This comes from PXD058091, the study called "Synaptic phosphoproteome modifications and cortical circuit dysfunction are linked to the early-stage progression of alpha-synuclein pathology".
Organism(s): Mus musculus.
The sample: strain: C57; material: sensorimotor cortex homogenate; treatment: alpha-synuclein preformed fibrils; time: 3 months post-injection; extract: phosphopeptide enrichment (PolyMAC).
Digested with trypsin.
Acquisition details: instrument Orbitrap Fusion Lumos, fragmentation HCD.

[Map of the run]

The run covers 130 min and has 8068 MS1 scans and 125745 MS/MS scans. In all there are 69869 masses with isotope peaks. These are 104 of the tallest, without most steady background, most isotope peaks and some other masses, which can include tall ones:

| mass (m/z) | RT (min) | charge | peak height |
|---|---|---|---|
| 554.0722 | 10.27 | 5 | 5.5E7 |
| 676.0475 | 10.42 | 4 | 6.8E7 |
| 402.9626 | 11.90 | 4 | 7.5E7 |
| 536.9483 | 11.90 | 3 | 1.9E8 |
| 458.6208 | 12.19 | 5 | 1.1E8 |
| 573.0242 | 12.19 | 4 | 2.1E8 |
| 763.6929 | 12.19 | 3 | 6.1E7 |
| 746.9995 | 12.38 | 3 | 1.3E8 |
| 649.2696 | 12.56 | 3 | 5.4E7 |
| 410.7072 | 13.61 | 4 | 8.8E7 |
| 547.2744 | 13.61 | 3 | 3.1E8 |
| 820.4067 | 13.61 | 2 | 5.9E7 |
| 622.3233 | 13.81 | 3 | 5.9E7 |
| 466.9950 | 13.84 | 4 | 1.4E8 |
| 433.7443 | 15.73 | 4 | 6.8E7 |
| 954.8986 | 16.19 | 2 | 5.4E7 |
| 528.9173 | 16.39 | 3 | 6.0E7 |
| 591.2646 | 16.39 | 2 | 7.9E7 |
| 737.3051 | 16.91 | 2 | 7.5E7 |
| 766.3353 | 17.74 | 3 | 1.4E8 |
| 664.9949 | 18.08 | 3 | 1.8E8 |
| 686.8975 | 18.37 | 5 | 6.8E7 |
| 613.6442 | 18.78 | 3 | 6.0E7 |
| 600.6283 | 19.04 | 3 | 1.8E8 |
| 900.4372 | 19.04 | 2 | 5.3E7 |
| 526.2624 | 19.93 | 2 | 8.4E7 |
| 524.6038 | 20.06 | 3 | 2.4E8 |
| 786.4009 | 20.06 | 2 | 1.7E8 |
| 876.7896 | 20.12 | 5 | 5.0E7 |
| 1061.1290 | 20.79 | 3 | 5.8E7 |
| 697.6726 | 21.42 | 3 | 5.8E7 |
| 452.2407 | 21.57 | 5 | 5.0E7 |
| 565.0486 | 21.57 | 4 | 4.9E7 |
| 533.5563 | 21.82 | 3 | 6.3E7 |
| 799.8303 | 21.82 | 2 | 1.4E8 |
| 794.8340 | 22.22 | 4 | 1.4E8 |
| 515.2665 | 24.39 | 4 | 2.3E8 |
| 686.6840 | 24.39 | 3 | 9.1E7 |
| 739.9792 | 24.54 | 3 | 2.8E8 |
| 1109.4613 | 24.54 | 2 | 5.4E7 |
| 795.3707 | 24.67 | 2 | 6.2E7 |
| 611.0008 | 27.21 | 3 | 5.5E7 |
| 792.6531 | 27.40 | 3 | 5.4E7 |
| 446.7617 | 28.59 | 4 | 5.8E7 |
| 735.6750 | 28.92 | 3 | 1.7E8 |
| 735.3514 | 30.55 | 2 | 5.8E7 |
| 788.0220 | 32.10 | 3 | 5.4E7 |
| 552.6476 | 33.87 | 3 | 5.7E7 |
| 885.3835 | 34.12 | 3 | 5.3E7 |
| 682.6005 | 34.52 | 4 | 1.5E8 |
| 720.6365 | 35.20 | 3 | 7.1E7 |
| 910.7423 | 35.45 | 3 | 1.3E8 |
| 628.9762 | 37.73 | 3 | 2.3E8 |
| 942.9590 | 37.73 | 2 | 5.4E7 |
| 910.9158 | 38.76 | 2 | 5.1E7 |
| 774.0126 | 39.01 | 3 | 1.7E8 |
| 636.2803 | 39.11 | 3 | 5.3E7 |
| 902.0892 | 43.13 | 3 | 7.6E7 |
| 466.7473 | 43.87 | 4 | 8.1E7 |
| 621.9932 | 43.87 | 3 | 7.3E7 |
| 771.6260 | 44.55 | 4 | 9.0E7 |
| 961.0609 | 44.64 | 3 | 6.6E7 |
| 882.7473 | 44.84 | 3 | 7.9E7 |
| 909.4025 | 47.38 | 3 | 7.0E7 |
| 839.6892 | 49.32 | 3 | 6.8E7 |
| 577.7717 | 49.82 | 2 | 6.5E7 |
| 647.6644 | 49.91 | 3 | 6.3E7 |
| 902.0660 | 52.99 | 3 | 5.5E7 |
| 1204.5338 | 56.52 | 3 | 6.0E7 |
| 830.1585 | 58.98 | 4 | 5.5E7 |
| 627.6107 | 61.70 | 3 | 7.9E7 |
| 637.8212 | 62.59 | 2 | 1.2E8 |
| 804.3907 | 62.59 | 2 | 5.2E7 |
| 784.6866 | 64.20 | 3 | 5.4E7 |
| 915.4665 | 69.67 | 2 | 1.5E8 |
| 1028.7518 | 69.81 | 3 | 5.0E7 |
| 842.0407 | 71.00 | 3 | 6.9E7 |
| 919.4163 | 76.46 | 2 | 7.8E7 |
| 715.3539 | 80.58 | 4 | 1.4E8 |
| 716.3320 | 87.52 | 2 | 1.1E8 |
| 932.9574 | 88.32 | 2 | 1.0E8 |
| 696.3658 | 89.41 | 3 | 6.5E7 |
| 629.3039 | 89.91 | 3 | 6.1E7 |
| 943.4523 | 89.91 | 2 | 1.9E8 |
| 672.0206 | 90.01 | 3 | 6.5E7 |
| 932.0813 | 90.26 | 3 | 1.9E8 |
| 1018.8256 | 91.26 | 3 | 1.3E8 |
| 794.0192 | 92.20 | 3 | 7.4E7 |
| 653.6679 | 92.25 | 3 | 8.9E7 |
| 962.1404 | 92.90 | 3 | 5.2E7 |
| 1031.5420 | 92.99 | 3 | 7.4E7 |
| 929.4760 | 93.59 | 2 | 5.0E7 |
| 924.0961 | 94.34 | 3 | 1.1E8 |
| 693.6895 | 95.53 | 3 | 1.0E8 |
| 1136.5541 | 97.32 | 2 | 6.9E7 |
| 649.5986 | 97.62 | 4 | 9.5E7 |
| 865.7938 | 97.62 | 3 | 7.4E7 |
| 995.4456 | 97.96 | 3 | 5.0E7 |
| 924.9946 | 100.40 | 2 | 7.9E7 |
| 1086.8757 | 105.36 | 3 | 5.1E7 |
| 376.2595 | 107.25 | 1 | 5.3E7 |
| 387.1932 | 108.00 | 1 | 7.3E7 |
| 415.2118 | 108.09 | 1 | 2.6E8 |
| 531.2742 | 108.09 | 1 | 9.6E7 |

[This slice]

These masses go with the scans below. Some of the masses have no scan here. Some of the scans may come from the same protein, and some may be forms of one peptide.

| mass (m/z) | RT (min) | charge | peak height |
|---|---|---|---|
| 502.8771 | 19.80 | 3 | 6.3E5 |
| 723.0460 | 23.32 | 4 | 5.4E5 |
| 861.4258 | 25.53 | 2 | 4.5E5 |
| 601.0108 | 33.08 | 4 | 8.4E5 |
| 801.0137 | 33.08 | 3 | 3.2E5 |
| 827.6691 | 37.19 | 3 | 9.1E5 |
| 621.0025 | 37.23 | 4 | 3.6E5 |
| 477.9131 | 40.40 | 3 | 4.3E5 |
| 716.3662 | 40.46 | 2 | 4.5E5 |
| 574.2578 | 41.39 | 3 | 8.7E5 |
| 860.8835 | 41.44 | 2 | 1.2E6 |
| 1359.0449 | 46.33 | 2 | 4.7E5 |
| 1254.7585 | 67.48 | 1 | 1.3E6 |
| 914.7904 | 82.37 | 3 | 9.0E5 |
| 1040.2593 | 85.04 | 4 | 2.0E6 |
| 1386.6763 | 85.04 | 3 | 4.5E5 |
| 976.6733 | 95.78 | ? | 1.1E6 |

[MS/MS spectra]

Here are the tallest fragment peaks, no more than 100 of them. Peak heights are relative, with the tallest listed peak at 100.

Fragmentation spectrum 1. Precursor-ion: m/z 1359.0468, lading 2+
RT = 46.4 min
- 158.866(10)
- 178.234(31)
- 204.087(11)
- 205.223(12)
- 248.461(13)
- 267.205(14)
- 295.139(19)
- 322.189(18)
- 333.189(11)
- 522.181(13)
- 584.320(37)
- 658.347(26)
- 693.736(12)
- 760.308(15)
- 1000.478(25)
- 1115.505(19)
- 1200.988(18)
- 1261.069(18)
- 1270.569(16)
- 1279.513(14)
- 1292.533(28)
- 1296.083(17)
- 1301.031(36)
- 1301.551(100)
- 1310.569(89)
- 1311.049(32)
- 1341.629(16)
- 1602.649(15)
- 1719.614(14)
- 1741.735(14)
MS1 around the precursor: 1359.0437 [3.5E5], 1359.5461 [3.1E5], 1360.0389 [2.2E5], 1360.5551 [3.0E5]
Top hit: S(ph)PQGSSESTSSDKEDDEATDYVFR [doubtful]; else SPQGSSESTSS(ph)DKEDDEATDYVFR [doubtful]; else SPQGSSESTS(ph)SDKEDDEATDYVFR [doubtful]
From: Small G protein signaling modulator 1 (Sgsm1, Q8BPQ7), if the peptide is right
Marked peaks, taking the likeliest candidate:
mz,ion
584.32,y4
1000.48,y8
1115.51,y9
295.14,b3-H3PO4
322.19,y2

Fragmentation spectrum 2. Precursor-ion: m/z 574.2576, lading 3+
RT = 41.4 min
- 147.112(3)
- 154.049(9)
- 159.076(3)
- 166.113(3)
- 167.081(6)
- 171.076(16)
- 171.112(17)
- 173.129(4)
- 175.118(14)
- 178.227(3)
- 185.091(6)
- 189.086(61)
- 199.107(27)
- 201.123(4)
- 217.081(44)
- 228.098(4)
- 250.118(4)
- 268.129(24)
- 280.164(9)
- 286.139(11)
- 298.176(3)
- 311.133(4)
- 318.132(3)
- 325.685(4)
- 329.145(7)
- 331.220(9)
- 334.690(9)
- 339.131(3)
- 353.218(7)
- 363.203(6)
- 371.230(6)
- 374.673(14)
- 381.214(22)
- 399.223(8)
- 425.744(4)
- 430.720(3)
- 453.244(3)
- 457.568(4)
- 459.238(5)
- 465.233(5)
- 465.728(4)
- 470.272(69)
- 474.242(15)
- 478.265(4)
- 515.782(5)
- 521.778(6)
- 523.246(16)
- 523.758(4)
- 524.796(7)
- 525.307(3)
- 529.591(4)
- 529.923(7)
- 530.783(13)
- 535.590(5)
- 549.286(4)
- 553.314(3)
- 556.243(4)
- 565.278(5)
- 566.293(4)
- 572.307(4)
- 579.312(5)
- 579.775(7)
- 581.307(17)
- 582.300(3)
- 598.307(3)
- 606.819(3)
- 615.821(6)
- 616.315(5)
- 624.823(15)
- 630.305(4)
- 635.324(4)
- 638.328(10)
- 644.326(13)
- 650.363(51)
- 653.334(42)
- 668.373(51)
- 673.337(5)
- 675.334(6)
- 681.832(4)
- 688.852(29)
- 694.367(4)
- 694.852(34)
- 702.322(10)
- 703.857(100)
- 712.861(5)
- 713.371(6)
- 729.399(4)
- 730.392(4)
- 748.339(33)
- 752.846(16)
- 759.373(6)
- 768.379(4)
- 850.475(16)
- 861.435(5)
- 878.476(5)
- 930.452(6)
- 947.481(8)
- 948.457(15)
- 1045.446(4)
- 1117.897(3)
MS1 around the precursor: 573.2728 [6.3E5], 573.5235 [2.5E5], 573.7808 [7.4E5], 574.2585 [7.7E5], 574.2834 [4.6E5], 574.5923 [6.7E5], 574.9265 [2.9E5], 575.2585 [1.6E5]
Top hit: SETGSTIS(ph)MSSLERR [tentative]; else SETGSTISMS(ph)SLERR [doubtful]; else SETGSTISMSS(ph)LERR [doubtful]
From: Adhesion G protein-coupled receptor B3 (Adgrb3, Q80ZF8)
Marked peaks, taking the likeliest candidate:
mz,ion
703.86,y13-H3PO4^2
189.09,a2
217.08,b2
653.33,y12-H3PO4^2
581.31,y10-H3PO4^2
752.85,y13^2
624.82,y11-H3PO4^2
474.24,y8-H3PO4^2
175.12,y1
530.78,y9-H3PO4^2
702.32,y12^2
331.22,y2
947.48,y8-H3PO4
579.78,y9^2
861.44,y7-NH3
729.40,y6-H2O
1045.45,y8
768.38,y14-H3PO4^2
730.39,y6-NH3
630.31,y10^2
166.11,y2^2
430.72,y7-H2O^2
318.13,b3

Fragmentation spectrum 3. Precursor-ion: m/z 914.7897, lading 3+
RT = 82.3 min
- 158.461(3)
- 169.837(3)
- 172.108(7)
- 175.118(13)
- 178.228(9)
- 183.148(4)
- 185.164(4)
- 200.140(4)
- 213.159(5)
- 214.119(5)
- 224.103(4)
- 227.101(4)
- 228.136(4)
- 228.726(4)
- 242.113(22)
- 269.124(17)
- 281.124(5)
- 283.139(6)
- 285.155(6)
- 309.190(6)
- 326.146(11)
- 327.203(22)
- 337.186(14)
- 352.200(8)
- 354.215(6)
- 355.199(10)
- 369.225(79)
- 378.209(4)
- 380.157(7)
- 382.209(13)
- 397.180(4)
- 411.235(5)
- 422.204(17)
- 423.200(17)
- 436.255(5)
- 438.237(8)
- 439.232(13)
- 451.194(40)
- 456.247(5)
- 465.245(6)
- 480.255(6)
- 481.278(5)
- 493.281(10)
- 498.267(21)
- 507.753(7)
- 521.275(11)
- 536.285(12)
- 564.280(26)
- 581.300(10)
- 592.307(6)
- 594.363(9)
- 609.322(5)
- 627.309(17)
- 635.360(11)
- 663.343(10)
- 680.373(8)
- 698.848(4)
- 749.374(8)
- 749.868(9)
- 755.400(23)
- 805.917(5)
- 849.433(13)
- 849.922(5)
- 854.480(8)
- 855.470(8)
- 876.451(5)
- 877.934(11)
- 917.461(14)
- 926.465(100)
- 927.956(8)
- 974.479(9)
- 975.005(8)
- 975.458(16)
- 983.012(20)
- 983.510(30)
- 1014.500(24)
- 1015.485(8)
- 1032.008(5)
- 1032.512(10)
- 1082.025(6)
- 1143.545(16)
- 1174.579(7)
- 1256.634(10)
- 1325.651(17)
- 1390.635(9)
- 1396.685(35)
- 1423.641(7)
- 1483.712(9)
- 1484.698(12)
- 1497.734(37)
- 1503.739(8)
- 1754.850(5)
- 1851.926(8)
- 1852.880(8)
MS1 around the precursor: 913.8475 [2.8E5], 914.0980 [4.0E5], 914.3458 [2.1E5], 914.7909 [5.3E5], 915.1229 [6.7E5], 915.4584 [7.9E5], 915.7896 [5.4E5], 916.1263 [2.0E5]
Top hit: AAGPGNLVLPGSLTAS(ph)LEC(cam)VKEEPPR [confident]
From: APC membrane recruitment protein 2 (Amer2, Q8CCJ4)
Marked peaks:
mz,ion
926.47,y17-H3PO4^2
369.23,y3
451.19,b6-NH3
1497.73,y13-H3PO4
1396.69,y12-H3PO4
983.51,y18-H3PO4^2+i
564.28,b7-NH3
1014.50,y8
755.40,y6
327.20,NLV internal
242.11,PGS internal
498.27,y4
983.01,y18-H3PO4^2
1325.65,y11-H3PO4
269.12,PGN internal
627.31,y5
1143.55,y9
975.46,y17^2
382.21,PGNL internal
175.12,y1
849.43,y15-H3PO4^2
877.93,y16-H3PO4^2
326.15,GPGN internal
1032.51,y18^2+i
663.34,b8-NH3
355.20,LPGS internal
1256.63,y10
581.30,b7
594.36,PGNLVL internal
1851.93,y17-H3PO4
854.48,y7
1852.88,y16
352.20,y3-NH3
749.37,y13-H3PO4^2
680.37,b8
507.75,y8^2
172.11,a3
1423.64,y11
285.16,GNL internal
283.14,AGPG internal
480.26,y4-H2O
213.16,LV internal
805.92,y14-H3PO4^2
1754.85,y16-H3PO4
481.28,PGNLV internal
456.25,PGSLT internal
1032.01,y18^2
698.85,y12-H3PO4^2
378.21,y6^2
200.14,NL-CO internal
185.16,LV-CO internal
224.10,PGS-H2O internal
228.14,NL internal
227.10,EP internal

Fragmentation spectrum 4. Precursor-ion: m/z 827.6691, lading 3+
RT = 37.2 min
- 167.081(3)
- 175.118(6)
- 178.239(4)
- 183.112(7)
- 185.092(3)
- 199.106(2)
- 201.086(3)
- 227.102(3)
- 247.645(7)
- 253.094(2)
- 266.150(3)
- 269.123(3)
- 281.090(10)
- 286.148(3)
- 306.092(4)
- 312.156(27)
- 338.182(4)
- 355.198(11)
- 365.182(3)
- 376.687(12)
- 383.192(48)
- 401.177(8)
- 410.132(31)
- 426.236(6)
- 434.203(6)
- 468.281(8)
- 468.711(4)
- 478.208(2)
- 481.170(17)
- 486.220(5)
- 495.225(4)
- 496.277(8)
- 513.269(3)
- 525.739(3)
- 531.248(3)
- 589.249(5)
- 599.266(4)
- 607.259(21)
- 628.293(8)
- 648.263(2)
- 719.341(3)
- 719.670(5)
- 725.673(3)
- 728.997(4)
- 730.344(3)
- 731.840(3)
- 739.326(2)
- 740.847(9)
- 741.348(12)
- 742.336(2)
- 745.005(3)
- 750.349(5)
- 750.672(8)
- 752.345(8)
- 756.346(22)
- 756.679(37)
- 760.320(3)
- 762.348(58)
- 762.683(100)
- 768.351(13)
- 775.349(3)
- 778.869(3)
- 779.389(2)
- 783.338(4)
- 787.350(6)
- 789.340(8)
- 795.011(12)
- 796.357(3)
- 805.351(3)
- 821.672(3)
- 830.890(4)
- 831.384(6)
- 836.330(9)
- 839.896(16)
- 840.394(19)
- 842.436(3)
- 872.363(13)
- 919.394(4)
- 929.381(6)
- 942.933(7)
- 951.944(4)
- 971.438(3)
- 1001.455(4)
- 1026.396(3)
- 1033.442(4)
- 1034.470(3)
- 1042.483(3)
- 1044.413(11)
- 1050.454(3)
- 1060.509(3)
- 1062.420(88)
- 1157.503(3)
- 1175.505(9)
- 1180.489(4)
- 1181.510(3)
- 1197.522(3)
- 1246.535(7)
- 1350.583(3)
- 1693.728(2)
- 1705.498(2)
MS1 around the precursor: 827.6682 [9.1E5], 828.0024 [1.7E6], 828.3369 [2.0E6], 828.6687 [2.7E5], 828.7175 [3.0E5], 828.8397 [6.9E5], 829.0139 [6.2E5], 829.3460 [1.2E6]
Top hit: ERDHS(ph)PTPSVFNS(ph)DEERYR [fairly confident]
From: Pre-mRNA 3'-end-processing factor FIP1 (Fip1l1, Q9D824)
Marked peaks:
mz,ion
607.26,b5-H3PO4
840.39,y14-H3PO4^2+i
839.90,y14-H3PO4^2
795.01,p-H3PO4^3
376.69,y5^2
741.35,y12-H3PO4^2+i
740.85,y12-H3PO4^2
401.18,b3
247.65,y3^2
175.12,y1
434.20,y6^2
468.71,y7-H3PO4^2
599.27,y9-H3PO4^2
338.18,y2
495.23,b9-H3PO4^2
805.35,b7-H3PO4
286.15,b2
1197.52,y9-H3PO4
1050.45,y8-H3PO4
269.12,b2-NH3

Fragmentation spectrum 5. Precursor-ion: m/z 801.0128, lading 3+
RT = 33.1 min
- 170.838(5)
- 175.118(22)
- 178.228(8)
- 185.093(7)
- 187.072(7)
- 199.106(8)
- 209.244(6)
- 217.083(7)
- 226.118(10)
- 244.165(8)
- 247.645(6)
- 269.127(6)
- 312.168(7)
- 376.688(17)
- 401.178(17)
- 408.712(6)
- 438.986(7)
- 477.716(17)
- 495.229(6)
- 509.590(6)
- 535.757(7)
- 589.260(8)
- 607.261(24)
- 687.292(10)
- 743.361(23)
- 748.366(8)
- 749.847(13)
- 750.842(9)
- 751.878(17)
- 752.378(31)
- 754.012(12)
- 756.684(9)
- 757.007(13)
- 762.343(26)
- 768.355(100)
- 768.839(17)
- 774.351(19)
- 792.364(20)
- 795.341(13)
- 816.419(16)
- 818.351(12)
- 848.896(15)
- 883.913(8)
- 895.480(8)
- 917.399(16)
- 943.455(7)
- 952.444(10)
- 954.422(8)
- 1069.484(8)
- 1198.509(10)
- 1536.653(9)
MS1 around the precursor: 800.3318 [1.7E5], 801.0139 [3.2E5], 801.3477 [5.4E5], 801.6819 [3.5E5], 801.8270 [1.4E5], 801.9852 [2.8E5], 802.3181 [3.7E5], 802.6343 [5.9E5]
Against scan 4, the neutral mass is about 79.97 Da lighter. Recurring here: that scan's b3, y1, y3^2 and y5^2.
Top hit: ERDHS(ph)PTPSVFNSDEERYR [fairly confident]
From: Pre-mRNA 3'-end-processing factor FIP1 (Fip1l1, Q9D824)
Marked peaks:
mz,ion
768.36,p-H3PO4^3
752.38,y5
607.26,b5-H3PO4
175.12,y1
401.18,b3
477.72,y7^2
376.69,y5^2
848.90,y14^2
795.34,p-NH3^3
749.85,y12^2
1198.51,y9-NH3
954.42,y7
199.11,PT internal
312.17,y4^2
185.09,PS internal
247.65,y3^2
269.13,b2-NH3
495.23,b9-H3PO4^2

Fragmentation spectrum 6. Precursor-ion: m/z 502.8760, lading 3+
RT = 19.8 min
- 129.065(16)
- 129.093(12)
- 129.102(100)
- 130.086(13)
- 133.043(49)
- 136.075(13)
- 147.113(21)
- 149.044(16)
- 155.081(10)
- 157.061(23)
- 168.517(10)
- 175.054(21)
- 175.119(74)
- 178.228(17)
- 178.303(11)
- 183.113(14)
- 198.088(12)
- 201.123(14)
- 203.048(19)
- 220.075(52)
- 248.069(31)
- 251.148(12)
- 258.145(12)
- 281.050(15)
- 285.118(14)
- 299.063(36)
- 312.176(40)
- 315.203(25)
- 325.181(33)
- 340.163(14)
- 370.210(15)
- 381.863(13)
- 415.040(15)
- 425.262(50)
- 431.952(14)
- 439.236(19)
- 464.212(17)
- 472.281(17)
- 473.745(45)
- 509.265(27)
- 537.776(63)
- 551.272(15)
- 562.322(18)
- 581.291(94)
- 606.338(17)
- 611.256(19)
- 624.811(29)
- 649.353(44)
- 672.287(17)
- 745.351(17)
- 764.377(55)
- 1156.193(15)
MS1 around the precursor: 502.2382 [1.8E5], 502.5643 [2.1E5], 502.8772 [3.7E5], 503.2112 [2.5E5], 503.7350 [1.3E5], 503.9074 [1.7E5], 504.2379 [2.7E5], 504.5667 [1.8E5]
Top hit: C(cam)SSGAS(ph)LDSHLHR [confident]
From: Small G protein signaling modulator 1 (Sgsm1, Q8BPQ7)
Marked peaks:
mz,ion
581.29,y11-H3PO4^2
175.12,y1
537.78,y10-H3PO4^2
764.38,y6
220.08,a2
425.26,y3
133.04,a1
473.75,y8-H3PO4^2
649.35,y5
312.18,y2
325.18,y5^2
248.07,b2
624.81,y12-H3PO4^2
509.27,y9-H3PO4^2
439.24,y7^2
562.32,y4
129.07,GA internal
251.15,HL internal

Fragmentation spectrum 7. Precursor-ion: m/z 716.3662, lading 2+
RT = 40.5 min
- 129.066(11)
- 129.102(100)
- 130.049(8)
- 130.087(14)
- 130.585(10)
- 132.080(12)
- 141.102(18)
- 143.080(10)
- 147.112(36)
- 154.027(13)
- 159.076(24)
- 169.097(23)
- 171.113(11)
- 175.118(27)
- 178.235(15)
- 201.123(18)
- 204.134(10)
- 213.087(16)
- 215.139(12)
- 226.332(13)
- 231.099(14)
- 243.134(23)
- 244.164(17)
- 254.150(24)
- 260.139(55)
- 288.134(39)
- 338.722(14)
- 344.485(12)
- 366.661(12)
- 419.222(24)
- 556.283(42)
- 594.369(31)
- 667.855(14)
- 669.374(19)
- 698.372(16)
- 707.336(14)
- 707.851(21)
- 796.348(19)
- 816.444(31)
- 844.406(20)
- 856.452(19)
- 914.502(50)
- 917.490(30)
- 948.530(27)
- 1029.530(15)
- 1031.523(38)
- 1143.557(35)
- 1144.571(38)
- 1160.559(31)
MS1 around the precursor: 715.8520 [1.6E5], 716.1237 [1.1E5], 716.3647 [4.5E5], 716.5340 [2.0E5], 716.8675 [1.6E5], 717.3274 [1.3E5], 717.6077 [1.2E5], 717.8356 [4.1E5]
Top hit: ASLENTFIHNTGK [confident]
From: Receptor-type tyrosine-protein phosphatase zeta (Ptprz1, B9EKR1)
Marked peaks:
mz,ion
129.10,y1-H2O
556.28,y5
1031.52,y9
147.11,y1
1143.56,y10-NH3
1160.56,y10
816.44,y7
917.49,y8
419.22,y4
159.08,b2
254.15,b3-H2O
707.85,p-NH3^2
669.37,y6
244.16,a3
130.09,y1-NH3
204.13,y2

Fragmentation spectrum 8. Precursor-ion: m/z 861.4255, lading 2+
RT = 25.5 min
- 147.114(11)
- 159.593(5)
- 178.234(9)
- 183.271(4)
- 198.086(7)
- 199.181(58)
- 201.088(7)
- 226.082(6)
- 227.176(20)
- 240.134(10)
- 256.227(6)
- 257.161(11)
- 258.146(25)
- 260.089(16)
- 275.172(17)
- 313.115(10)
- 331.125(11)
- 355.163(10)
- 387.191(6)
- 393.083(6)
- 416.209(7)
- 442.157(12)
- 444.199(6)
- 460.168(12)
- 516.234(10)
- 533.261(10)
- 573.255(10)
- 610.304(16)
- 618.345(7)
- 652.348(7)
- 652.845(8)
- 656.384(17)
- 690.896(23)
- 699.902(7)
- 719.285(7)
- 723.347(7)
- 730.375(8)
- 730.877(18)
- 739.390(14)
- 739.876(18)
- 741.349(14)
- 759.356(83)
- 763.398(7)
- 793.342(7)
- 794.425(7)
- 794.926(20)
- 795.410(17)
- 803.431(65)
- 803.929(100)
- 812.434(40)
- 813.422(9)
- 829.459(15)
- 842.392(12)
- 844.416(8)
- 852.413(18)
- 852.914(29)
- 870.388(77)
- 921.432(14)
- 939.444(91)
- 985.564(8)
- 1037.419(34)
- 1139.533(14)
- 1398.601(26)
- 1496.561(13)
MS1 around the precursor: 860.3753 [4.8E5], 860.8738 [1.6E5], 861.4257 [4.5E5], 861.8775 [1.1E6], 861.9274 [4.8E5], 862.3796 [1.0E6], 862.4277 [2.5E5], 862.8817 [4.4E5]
Top hit: QDS(ph)PTKRPALC(cam)IQK [fairly confident]
From: Small G protein signaling modulator 1 (Sgsm1, Q8BPQ7)
Marked peaks:
mz,ion
812.43,p-H3PO4^2
852.91,p-NH3^2
258.15,y2-NH3
690.90,y12-H3PO4^2
730.88,y12-H2O^2
739.88,y12^2
852.41,p-H2O^2
275.17,y2
795.41,b7-H3PO4
656.38,y11^2
829.46,y7
739.39,b13-H3PO4^2
257.16,y2-H2O
147.11,y1
313.12,b3-H3PO4
985.56,y8
719.29,b6-H2O
393.08,b3-H2O
226.08,b2-H2O

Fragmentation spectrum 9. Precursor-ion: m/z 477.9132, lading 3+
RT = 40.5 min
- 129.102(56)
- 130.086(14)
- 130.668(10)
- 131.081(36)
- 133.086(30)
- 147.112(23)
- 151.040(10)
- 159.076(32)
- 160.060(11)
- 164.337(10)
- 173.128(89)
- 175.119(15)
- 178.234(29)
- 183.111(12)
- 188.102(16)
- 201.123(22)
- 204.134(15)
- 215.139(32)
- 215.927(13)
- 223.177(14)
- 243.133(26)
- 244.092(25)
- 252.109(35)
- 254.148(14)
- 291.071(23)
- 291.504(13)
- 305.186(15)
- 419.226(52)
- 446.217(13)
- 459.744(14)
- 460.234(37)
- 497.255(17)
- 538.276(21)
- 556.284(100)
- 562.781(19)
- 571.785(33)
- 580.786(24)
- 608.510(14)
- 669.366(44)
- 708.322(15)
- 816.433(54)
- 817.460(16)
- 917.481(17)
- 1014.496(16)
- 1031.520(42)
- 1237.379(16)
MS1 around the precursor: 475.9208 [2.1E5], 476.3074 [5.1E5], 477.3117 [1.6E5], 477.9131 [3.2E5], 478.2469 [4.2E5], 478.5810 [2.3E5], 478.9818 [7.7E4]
Same neutral mass as scan 7, at another charge and at about the same time. Recurring here: scan 7's y1, y2, y4, y5, y6, y7, y8 and y9.
Top hit: ASLENTFIHNTGK [confident]
From: Receptor-type tyrosine-protein phosphatase zeta (Ptprz1, B9EKR1)
Marked peaks:
mz,ion
556.28,y5
173.13,SL-CO internal
129.10,y1-H2O
816.43,y7
419.23,y4
669.37,y6
1031.52,y9
131.08,a2
252.11,HN internal
571.79,y10-H2O^2
159.08,b2
215.14,LE-CO internal
243.13,LE internal
244.09,EN internal
580.79,y10^2
147.11,y1
201.12,SL internal
538.28,y5-H2O
917.48,y8
1014.50,y9-NH3
204.13,y2
254.15,b3-H2O
130.09,y1-NH3
183.11,SL-H2O internal

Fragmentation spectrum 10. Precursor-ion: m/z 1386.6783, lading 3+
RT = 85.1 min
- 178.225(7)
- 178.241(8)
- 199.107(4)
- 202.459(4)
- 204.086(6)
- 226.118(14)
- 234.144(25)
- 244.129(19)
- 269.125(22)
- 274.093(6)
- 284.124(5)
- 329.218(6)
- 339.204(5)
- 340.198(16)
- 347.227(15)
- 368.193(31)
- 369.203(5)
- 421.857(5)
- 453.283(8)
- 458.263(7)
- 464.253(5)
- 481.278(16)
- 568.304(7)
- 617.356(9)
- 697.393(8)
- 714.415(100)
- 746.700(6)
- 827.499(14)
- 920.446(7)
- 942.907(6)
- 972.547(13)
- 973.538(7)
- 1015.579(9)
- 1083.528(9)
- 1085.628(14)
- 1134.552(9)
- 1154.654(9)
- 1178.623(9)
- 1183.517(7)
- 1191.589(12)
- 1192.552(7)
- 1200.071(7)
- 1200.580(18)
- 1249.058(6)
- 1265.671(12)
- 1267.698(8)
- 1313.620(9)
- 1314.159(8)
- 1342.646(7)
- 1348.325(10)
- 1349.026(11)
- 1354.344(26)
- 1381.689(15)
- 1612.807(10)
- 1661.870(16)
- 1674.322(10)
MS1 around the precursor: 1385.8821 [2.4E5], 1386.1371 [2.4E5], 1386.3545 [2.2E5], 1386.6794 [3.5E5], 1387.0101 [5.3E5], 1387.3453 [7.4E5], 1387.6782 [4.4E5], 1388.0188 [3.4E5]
Top hit: AATITGTLSRIS(ph)LNDDEEEKGTNPEGLSYSTLPGNVISK [leaning]; else AATITGTLSRISLNDDEEEKGT(ph)NPEGLSYSTLPGNVISK [doubtful]
From: Adhesion G protein-coupled receptor B3 (Adgrb3, Q80ZF8)
Marked peaks, taking the likeliest candidate:
mz,ion
714.42,y7
368.19,PGNV internal
234.14,y2
269.13,PGN internal
244.13,b3
1200.58,b23-H3PO4^2+i
1661.87,y16
481.28,PGNVI internal
347.23,y3
827.50,y8
226.12,b3-H2O
1085.63,b11
972.55,b10
1265.67,y12
1178.62,y11
1154.65,b12-H3PO4
1015.58,y10
617.36,y6
697.39,y7-NH3
1200.07,b23-H3PO4^2
458.26,b5
568.30,PGNVIS internal
1249.06,b23^2
329.22,y3-H2O
339.20,b4-H2O
284.12,PEG internal

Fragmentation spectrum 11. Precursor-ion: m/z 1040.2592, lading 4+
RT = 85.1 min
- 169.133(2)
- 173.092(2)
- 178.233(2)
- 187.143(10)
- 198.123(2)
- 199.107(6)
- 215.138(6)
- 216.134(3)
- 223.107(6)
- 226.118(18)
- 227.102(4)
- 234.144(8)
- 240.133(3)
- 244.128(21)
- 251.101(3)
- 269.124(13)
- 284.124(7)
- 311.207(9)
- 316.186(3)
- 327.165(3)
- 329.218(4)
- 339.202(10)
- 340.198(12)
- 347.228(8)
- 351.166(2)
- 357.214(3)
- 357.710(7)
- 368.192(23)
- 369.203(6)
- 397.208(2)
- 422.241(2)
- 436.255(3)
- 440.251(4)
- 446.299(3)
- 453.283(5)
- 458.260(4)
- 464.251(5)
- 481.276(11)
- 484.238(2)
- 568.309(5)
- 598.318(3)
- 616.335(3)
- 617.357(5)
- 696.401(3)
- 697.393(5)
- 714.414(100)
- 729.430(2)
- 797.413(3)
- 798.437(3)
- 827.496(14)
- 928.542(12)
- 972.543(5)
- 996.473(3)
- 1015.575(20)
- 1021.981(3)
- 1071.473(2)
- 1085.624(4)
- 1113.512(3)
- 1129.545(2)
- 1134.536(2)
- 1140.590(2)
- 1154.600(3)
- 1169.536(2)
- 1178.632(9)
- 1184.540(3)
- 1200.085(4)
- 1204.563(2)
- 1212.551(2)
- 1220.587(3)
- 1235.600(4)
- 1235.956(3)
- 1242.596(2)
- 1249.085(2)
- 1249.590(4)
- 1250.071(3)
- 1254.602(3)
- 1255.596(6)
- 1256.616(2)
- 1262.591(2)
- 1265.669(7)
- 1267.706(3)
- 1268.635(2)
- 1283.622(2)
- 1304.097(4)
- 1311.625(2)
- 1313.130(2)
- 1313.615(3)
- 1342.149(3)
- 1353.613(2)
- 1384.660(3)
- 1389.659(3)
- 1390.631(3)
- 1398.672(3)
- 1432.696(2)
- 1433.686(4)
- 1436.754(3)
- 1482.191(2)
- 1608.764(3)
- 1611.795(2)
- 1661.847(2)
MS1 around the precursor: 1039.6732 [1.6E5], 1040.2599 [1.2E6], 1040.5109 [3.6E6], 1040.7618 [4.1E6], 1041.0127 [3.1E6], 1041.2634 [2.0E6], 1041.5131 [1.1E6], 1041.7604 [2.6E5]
Top hit: AATITGTLSRIS(ph)LNDDEEEKGTNPEGLSYSTLPGNVISK [leaning]; else AATITGTLSRISLNDDEEEKGT(ph)NPEGLSYSTLPGNVISK [doubtful]; else AATITGTLS(ph)RISLNDDEEEKGTNPEGLSYSTLPGNVISK [doubtful]
From: Adhesion G protein-coupled receptor B3 (Adgrb3, Q80ZF8)
Marked peaks, taking the likeliest candidate:
mz,ion
714.41,y7
368.19,PGNV internal
244.13,b3
1015.58,y10
226.12,b3-H2O
827.50,y8
269.12,PGN internal
928.54,y9
481.28,PGNVI internal
339.20,b4-H2O
1178.63,y11
234.14,y2
347.23,y3
284.12,PEG internal
1265.67,y12
357.71,y7^2
215.14,y4-NH3^2
223.11,SY-CO internal
199.11,PE-CO internal
697.39,y7-NH3
617.36,y6
568.31,PGNVIS internal
972.54,b10
329.22,y3-H2O
1085.62,b11
1200.09,b23-H3PO4^2
1249.59,b23^2+i
440.25,b5-H2O
1235.60,b12-NH3
227.10,PE internal
458.26,b5
446.30,y4
251.10,SY internal
357.21,b4
1390.63,b26^2
598.32,b7-H2O
616.34,b7
316.19,TIT internal
798.44,b9-H2O
216.13,a3
696.40,y7-H2O
397.21,PEGL internal
1249.09,b23^2
1482.19,b28-NH3^2
1313.13,b25-H3PO4^2
484.24,PEGLS internal
1353.61,b25-NH3^2
173.09,AT internal

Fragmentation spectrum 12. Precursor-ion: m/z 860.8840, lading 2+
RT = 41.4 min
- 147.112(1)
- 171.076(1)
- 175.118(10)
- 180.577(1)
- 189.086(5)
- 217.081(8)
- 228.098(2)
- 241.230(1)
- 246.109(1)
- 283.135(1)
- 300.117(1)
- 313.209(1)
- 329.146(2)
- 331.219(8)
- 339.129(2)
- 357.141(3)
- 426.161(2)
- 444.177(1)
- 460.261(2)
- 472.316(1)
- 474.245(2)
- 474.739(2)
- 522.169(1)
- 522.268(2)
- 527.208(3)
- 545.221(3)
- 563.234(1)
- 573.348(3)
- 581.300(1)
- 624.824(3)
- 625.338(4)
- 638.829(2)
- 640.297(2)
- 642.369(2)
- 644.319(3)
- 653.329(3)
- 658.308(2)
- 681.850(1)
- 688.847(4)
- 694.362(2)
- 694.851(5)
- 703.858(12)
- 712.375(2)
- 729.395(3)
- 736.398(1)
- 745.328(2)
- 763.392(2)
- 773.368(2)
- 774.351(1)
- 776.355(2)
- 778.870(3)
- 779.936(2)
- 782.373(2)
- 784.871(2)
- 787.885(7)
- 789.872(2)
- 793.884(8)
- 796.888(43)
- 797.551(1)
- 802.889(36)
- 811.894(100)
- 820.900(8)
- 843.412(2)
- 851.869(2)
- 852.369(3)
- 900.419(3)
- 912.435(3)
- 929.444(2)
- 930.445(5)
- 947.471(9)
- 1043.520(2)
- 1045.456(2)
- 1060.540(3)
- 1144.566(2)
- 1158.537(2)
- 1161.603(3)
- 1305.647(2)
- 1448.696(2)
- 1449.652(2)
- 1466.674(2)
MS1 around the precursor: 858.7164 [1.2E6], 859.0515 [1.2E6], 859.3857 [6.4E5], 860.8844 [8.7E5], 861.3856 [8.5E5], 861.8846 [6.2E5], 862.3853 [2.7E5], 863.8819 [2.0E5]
Top hit: SETGSTISMSS(ph)LERR [leaning]; else SETGSTISMS(ph)SLERR [doubtful]; else SETGSTIS(ph)MSSLERR [doubtful]
From: Adhesion G protein-coupled receptor B3 (Adgrb3, Q80ZF8)
Marked peaks, taking the likeliest candidate:
mz,ion
811.89,p-H3PO4^2
703.86,y13-H3PO4^2
175.12,y1
947.47,y8-H3PO4
217.08,b2
331.22,y2
189.09,a2
729.40,y6-H3PO4
357.14,b4-H2O
1161.60,y10-H3PO4
573.35,y4
852.37,p-NH3^2
1060.54,y9-H3PO4
545.22,b6-H2O
653.33,y12-H3PO4^2
624.82,y11-H3PO4^2
1448.70,b14-H3PO4
1045.46,y8
642.37,y5-H3PO4
745.33,b8-H2O
851.87,p-H2O^2
1305.65,y12-H3PO4
658.31,b7-H2O
460.26,y3
474.25,y8-H3PO4^2
1158.54,y9
228.10,TGS-H2O internal
581.30,y10-H3PO4^2
563.23,b6
313.21,y2-H2O
246.11,TGS internal
444.18,b5-H2O
300.12,b3-H2O

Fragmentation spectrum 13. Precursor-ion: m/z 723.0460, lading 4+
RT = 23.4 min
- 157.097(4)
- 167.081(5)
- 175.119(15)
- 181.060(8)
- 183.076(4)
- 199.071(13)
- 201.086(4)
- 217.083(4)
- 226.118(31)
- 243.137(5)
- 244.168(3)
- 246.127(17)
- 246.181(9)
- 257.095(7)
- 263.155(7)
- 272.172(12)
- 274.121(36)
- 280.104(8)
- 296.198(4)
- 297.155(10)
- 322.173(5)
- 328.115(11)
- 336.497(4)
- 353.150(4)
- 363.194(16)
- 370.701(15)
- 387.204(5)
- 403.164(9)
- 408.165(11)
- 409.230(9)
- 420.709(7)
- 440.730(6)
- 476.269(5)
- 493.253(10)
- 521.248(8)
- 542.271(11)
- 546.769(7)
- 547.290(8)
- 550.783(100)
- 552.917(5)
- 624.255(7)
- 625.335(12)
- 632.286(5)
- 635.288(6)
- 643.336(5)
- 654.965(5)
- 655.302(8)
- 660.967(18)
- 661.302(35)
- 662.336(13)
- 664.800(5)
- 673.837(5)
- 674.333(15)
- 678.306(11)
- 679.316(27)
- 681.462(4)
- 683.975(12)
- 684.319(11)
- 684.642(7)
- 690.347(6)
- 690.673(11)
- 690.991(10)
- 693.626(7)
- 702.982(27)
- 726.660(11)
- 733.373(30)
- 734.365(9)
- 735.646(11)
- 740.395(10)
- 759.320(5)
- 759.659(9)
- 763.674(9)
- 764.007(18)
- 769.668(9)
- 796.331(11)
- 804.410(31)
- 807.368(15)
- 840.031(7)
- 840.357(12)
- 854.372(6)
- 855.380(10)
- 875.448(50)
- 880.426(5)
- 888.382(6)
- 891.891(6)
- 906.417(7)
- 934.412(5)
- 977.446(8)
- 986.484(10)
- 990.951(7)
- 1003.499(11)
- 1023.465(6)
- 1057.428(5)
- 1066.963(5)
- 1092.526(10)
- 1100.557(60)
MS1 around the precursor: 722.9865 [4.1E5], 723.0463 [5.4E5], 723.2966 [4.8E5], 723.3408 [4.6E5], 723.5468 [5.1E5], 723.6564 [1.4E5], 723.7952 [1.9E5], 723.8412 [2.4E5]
Top hit: IC(cam)LEAGS(ph)PTGSGDQS(ph)SRGEDAEGHRR [doubtful]; else IC(cam)LEAGS(ph)PTGSGDQSS(ph)RGEDAEGHRR [doubtful]; else IC(cam)LEAGS(ph)PTGS(ph)GDQSSRGEDAEGHRR [doubtful]
From: APC membrane recruitment protein 2 (Amer2, Q8CCJ4)
Marked peaks, taking the likeliest candidate:
mz,ion
274.12,b2
246.13,a2
363.19,y6^2
175.12,y1
840.36,y14^2
990.95,y19-H3PO4^2
693.63,y19^3
263.16,y4^2
420.71,y7^2
891.89,y17-H3PO4^2
387.20,b3
Likely co-fragmented peptide: ESEPQAAADATEVK (2+), giving b2 217.08, y2 246.18, y4 476.27, y6 662.34, y7 733.37, y8 804.41, y9 875.45, y10 1003.50, y11 1100.56

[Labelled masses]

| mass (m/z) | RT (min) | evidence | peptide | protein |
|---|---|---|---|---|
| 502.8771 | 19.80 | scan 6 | C(cam)SSGAS(ph)LDSHLHR | Sgsm1 |
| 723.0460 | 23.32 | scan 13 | IC(cam)LEAGS(ph)PTGSGDQS(ph)SRGEDAEGHRR (site uncertain) | Amer2 |
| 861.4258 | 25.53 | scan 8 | QDS(ph)PTKRPALC(cam)IQK | Sgsm1 |
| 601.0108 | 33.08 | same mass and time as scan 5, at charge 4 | ERDHS(ph)PTPSVFNSDEERYR | Fip1l1 |
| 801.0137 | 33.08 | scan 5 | ERDHS(ph)PTPSVFNSDEERYR | Fip1l1 |
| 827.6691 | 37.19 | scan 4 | ERDHS(ph)PTPSVFNS(ph)DEERYR | Fip1l1 |
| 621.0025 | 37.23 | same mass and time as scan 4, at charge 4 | ERDHS(ph)PTPSVFNS(ph)DEERYR | Fip1l1 |
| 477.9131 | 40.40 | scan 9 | ASLENTFIHNTGK | Ptprz1 |
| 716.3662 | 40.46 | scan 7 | ASLENTFIHNTGK | Ptprz1 |
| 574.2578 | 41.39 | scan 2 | SETGSTIS(ph)MSSLERR (site uncertain) | Adgrb3 |
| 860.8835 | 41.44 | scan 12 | SETGSTISMSS(ph)LERR (site uncertain) | Adgrb3 |
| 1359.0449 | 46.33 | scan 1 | S(ph)PQGSSESTSSDKEDDEATDYVFR (only a guess) | Sgsm1, if the peptide is right |
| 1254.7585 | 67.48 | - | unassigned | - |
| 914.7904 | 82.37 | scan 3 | AAGPGNLVLPGSLTAS(ph)LEC(cam)VKEEPPR | Amer2 |
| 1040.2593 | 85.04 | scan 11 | AATITGTLSRIS(ph)LNDDEEEKGTNPEGLSYSTLPGNVISK (site uncertain) | Adgrb3 |
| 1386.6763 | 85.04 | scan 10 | AATITGTLSRIS(ph)LNDDEEEKGTNPEGLSYSTLPGNVISK (site uncertain) | Adgrb3 |
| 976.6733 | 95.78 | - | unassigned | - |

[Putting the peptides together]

- Scans 2, 10, 11 and 12: 2 peptides of Adhesion G protein-coupled receptor B3 (Adgrb3, Q80ZF8). These scans cover residues 1209-1247 and 1401-1415 of its 1522 residues.
- Scans 3 and 13: 2 peptides of APC membrane recruitment protein 2 (Amer2, Q8CCJ4). These scans cover residues 212-237 and 274-299 of its 672 residues.
- Scans 6 and 8: 2 peptides of Small G protein signaling modulator 1 (Sgsm1, Q8BPQ7). These scans cover residues 213-226 and 628-640 of its 1093 residues. Scan 1 may belong here too.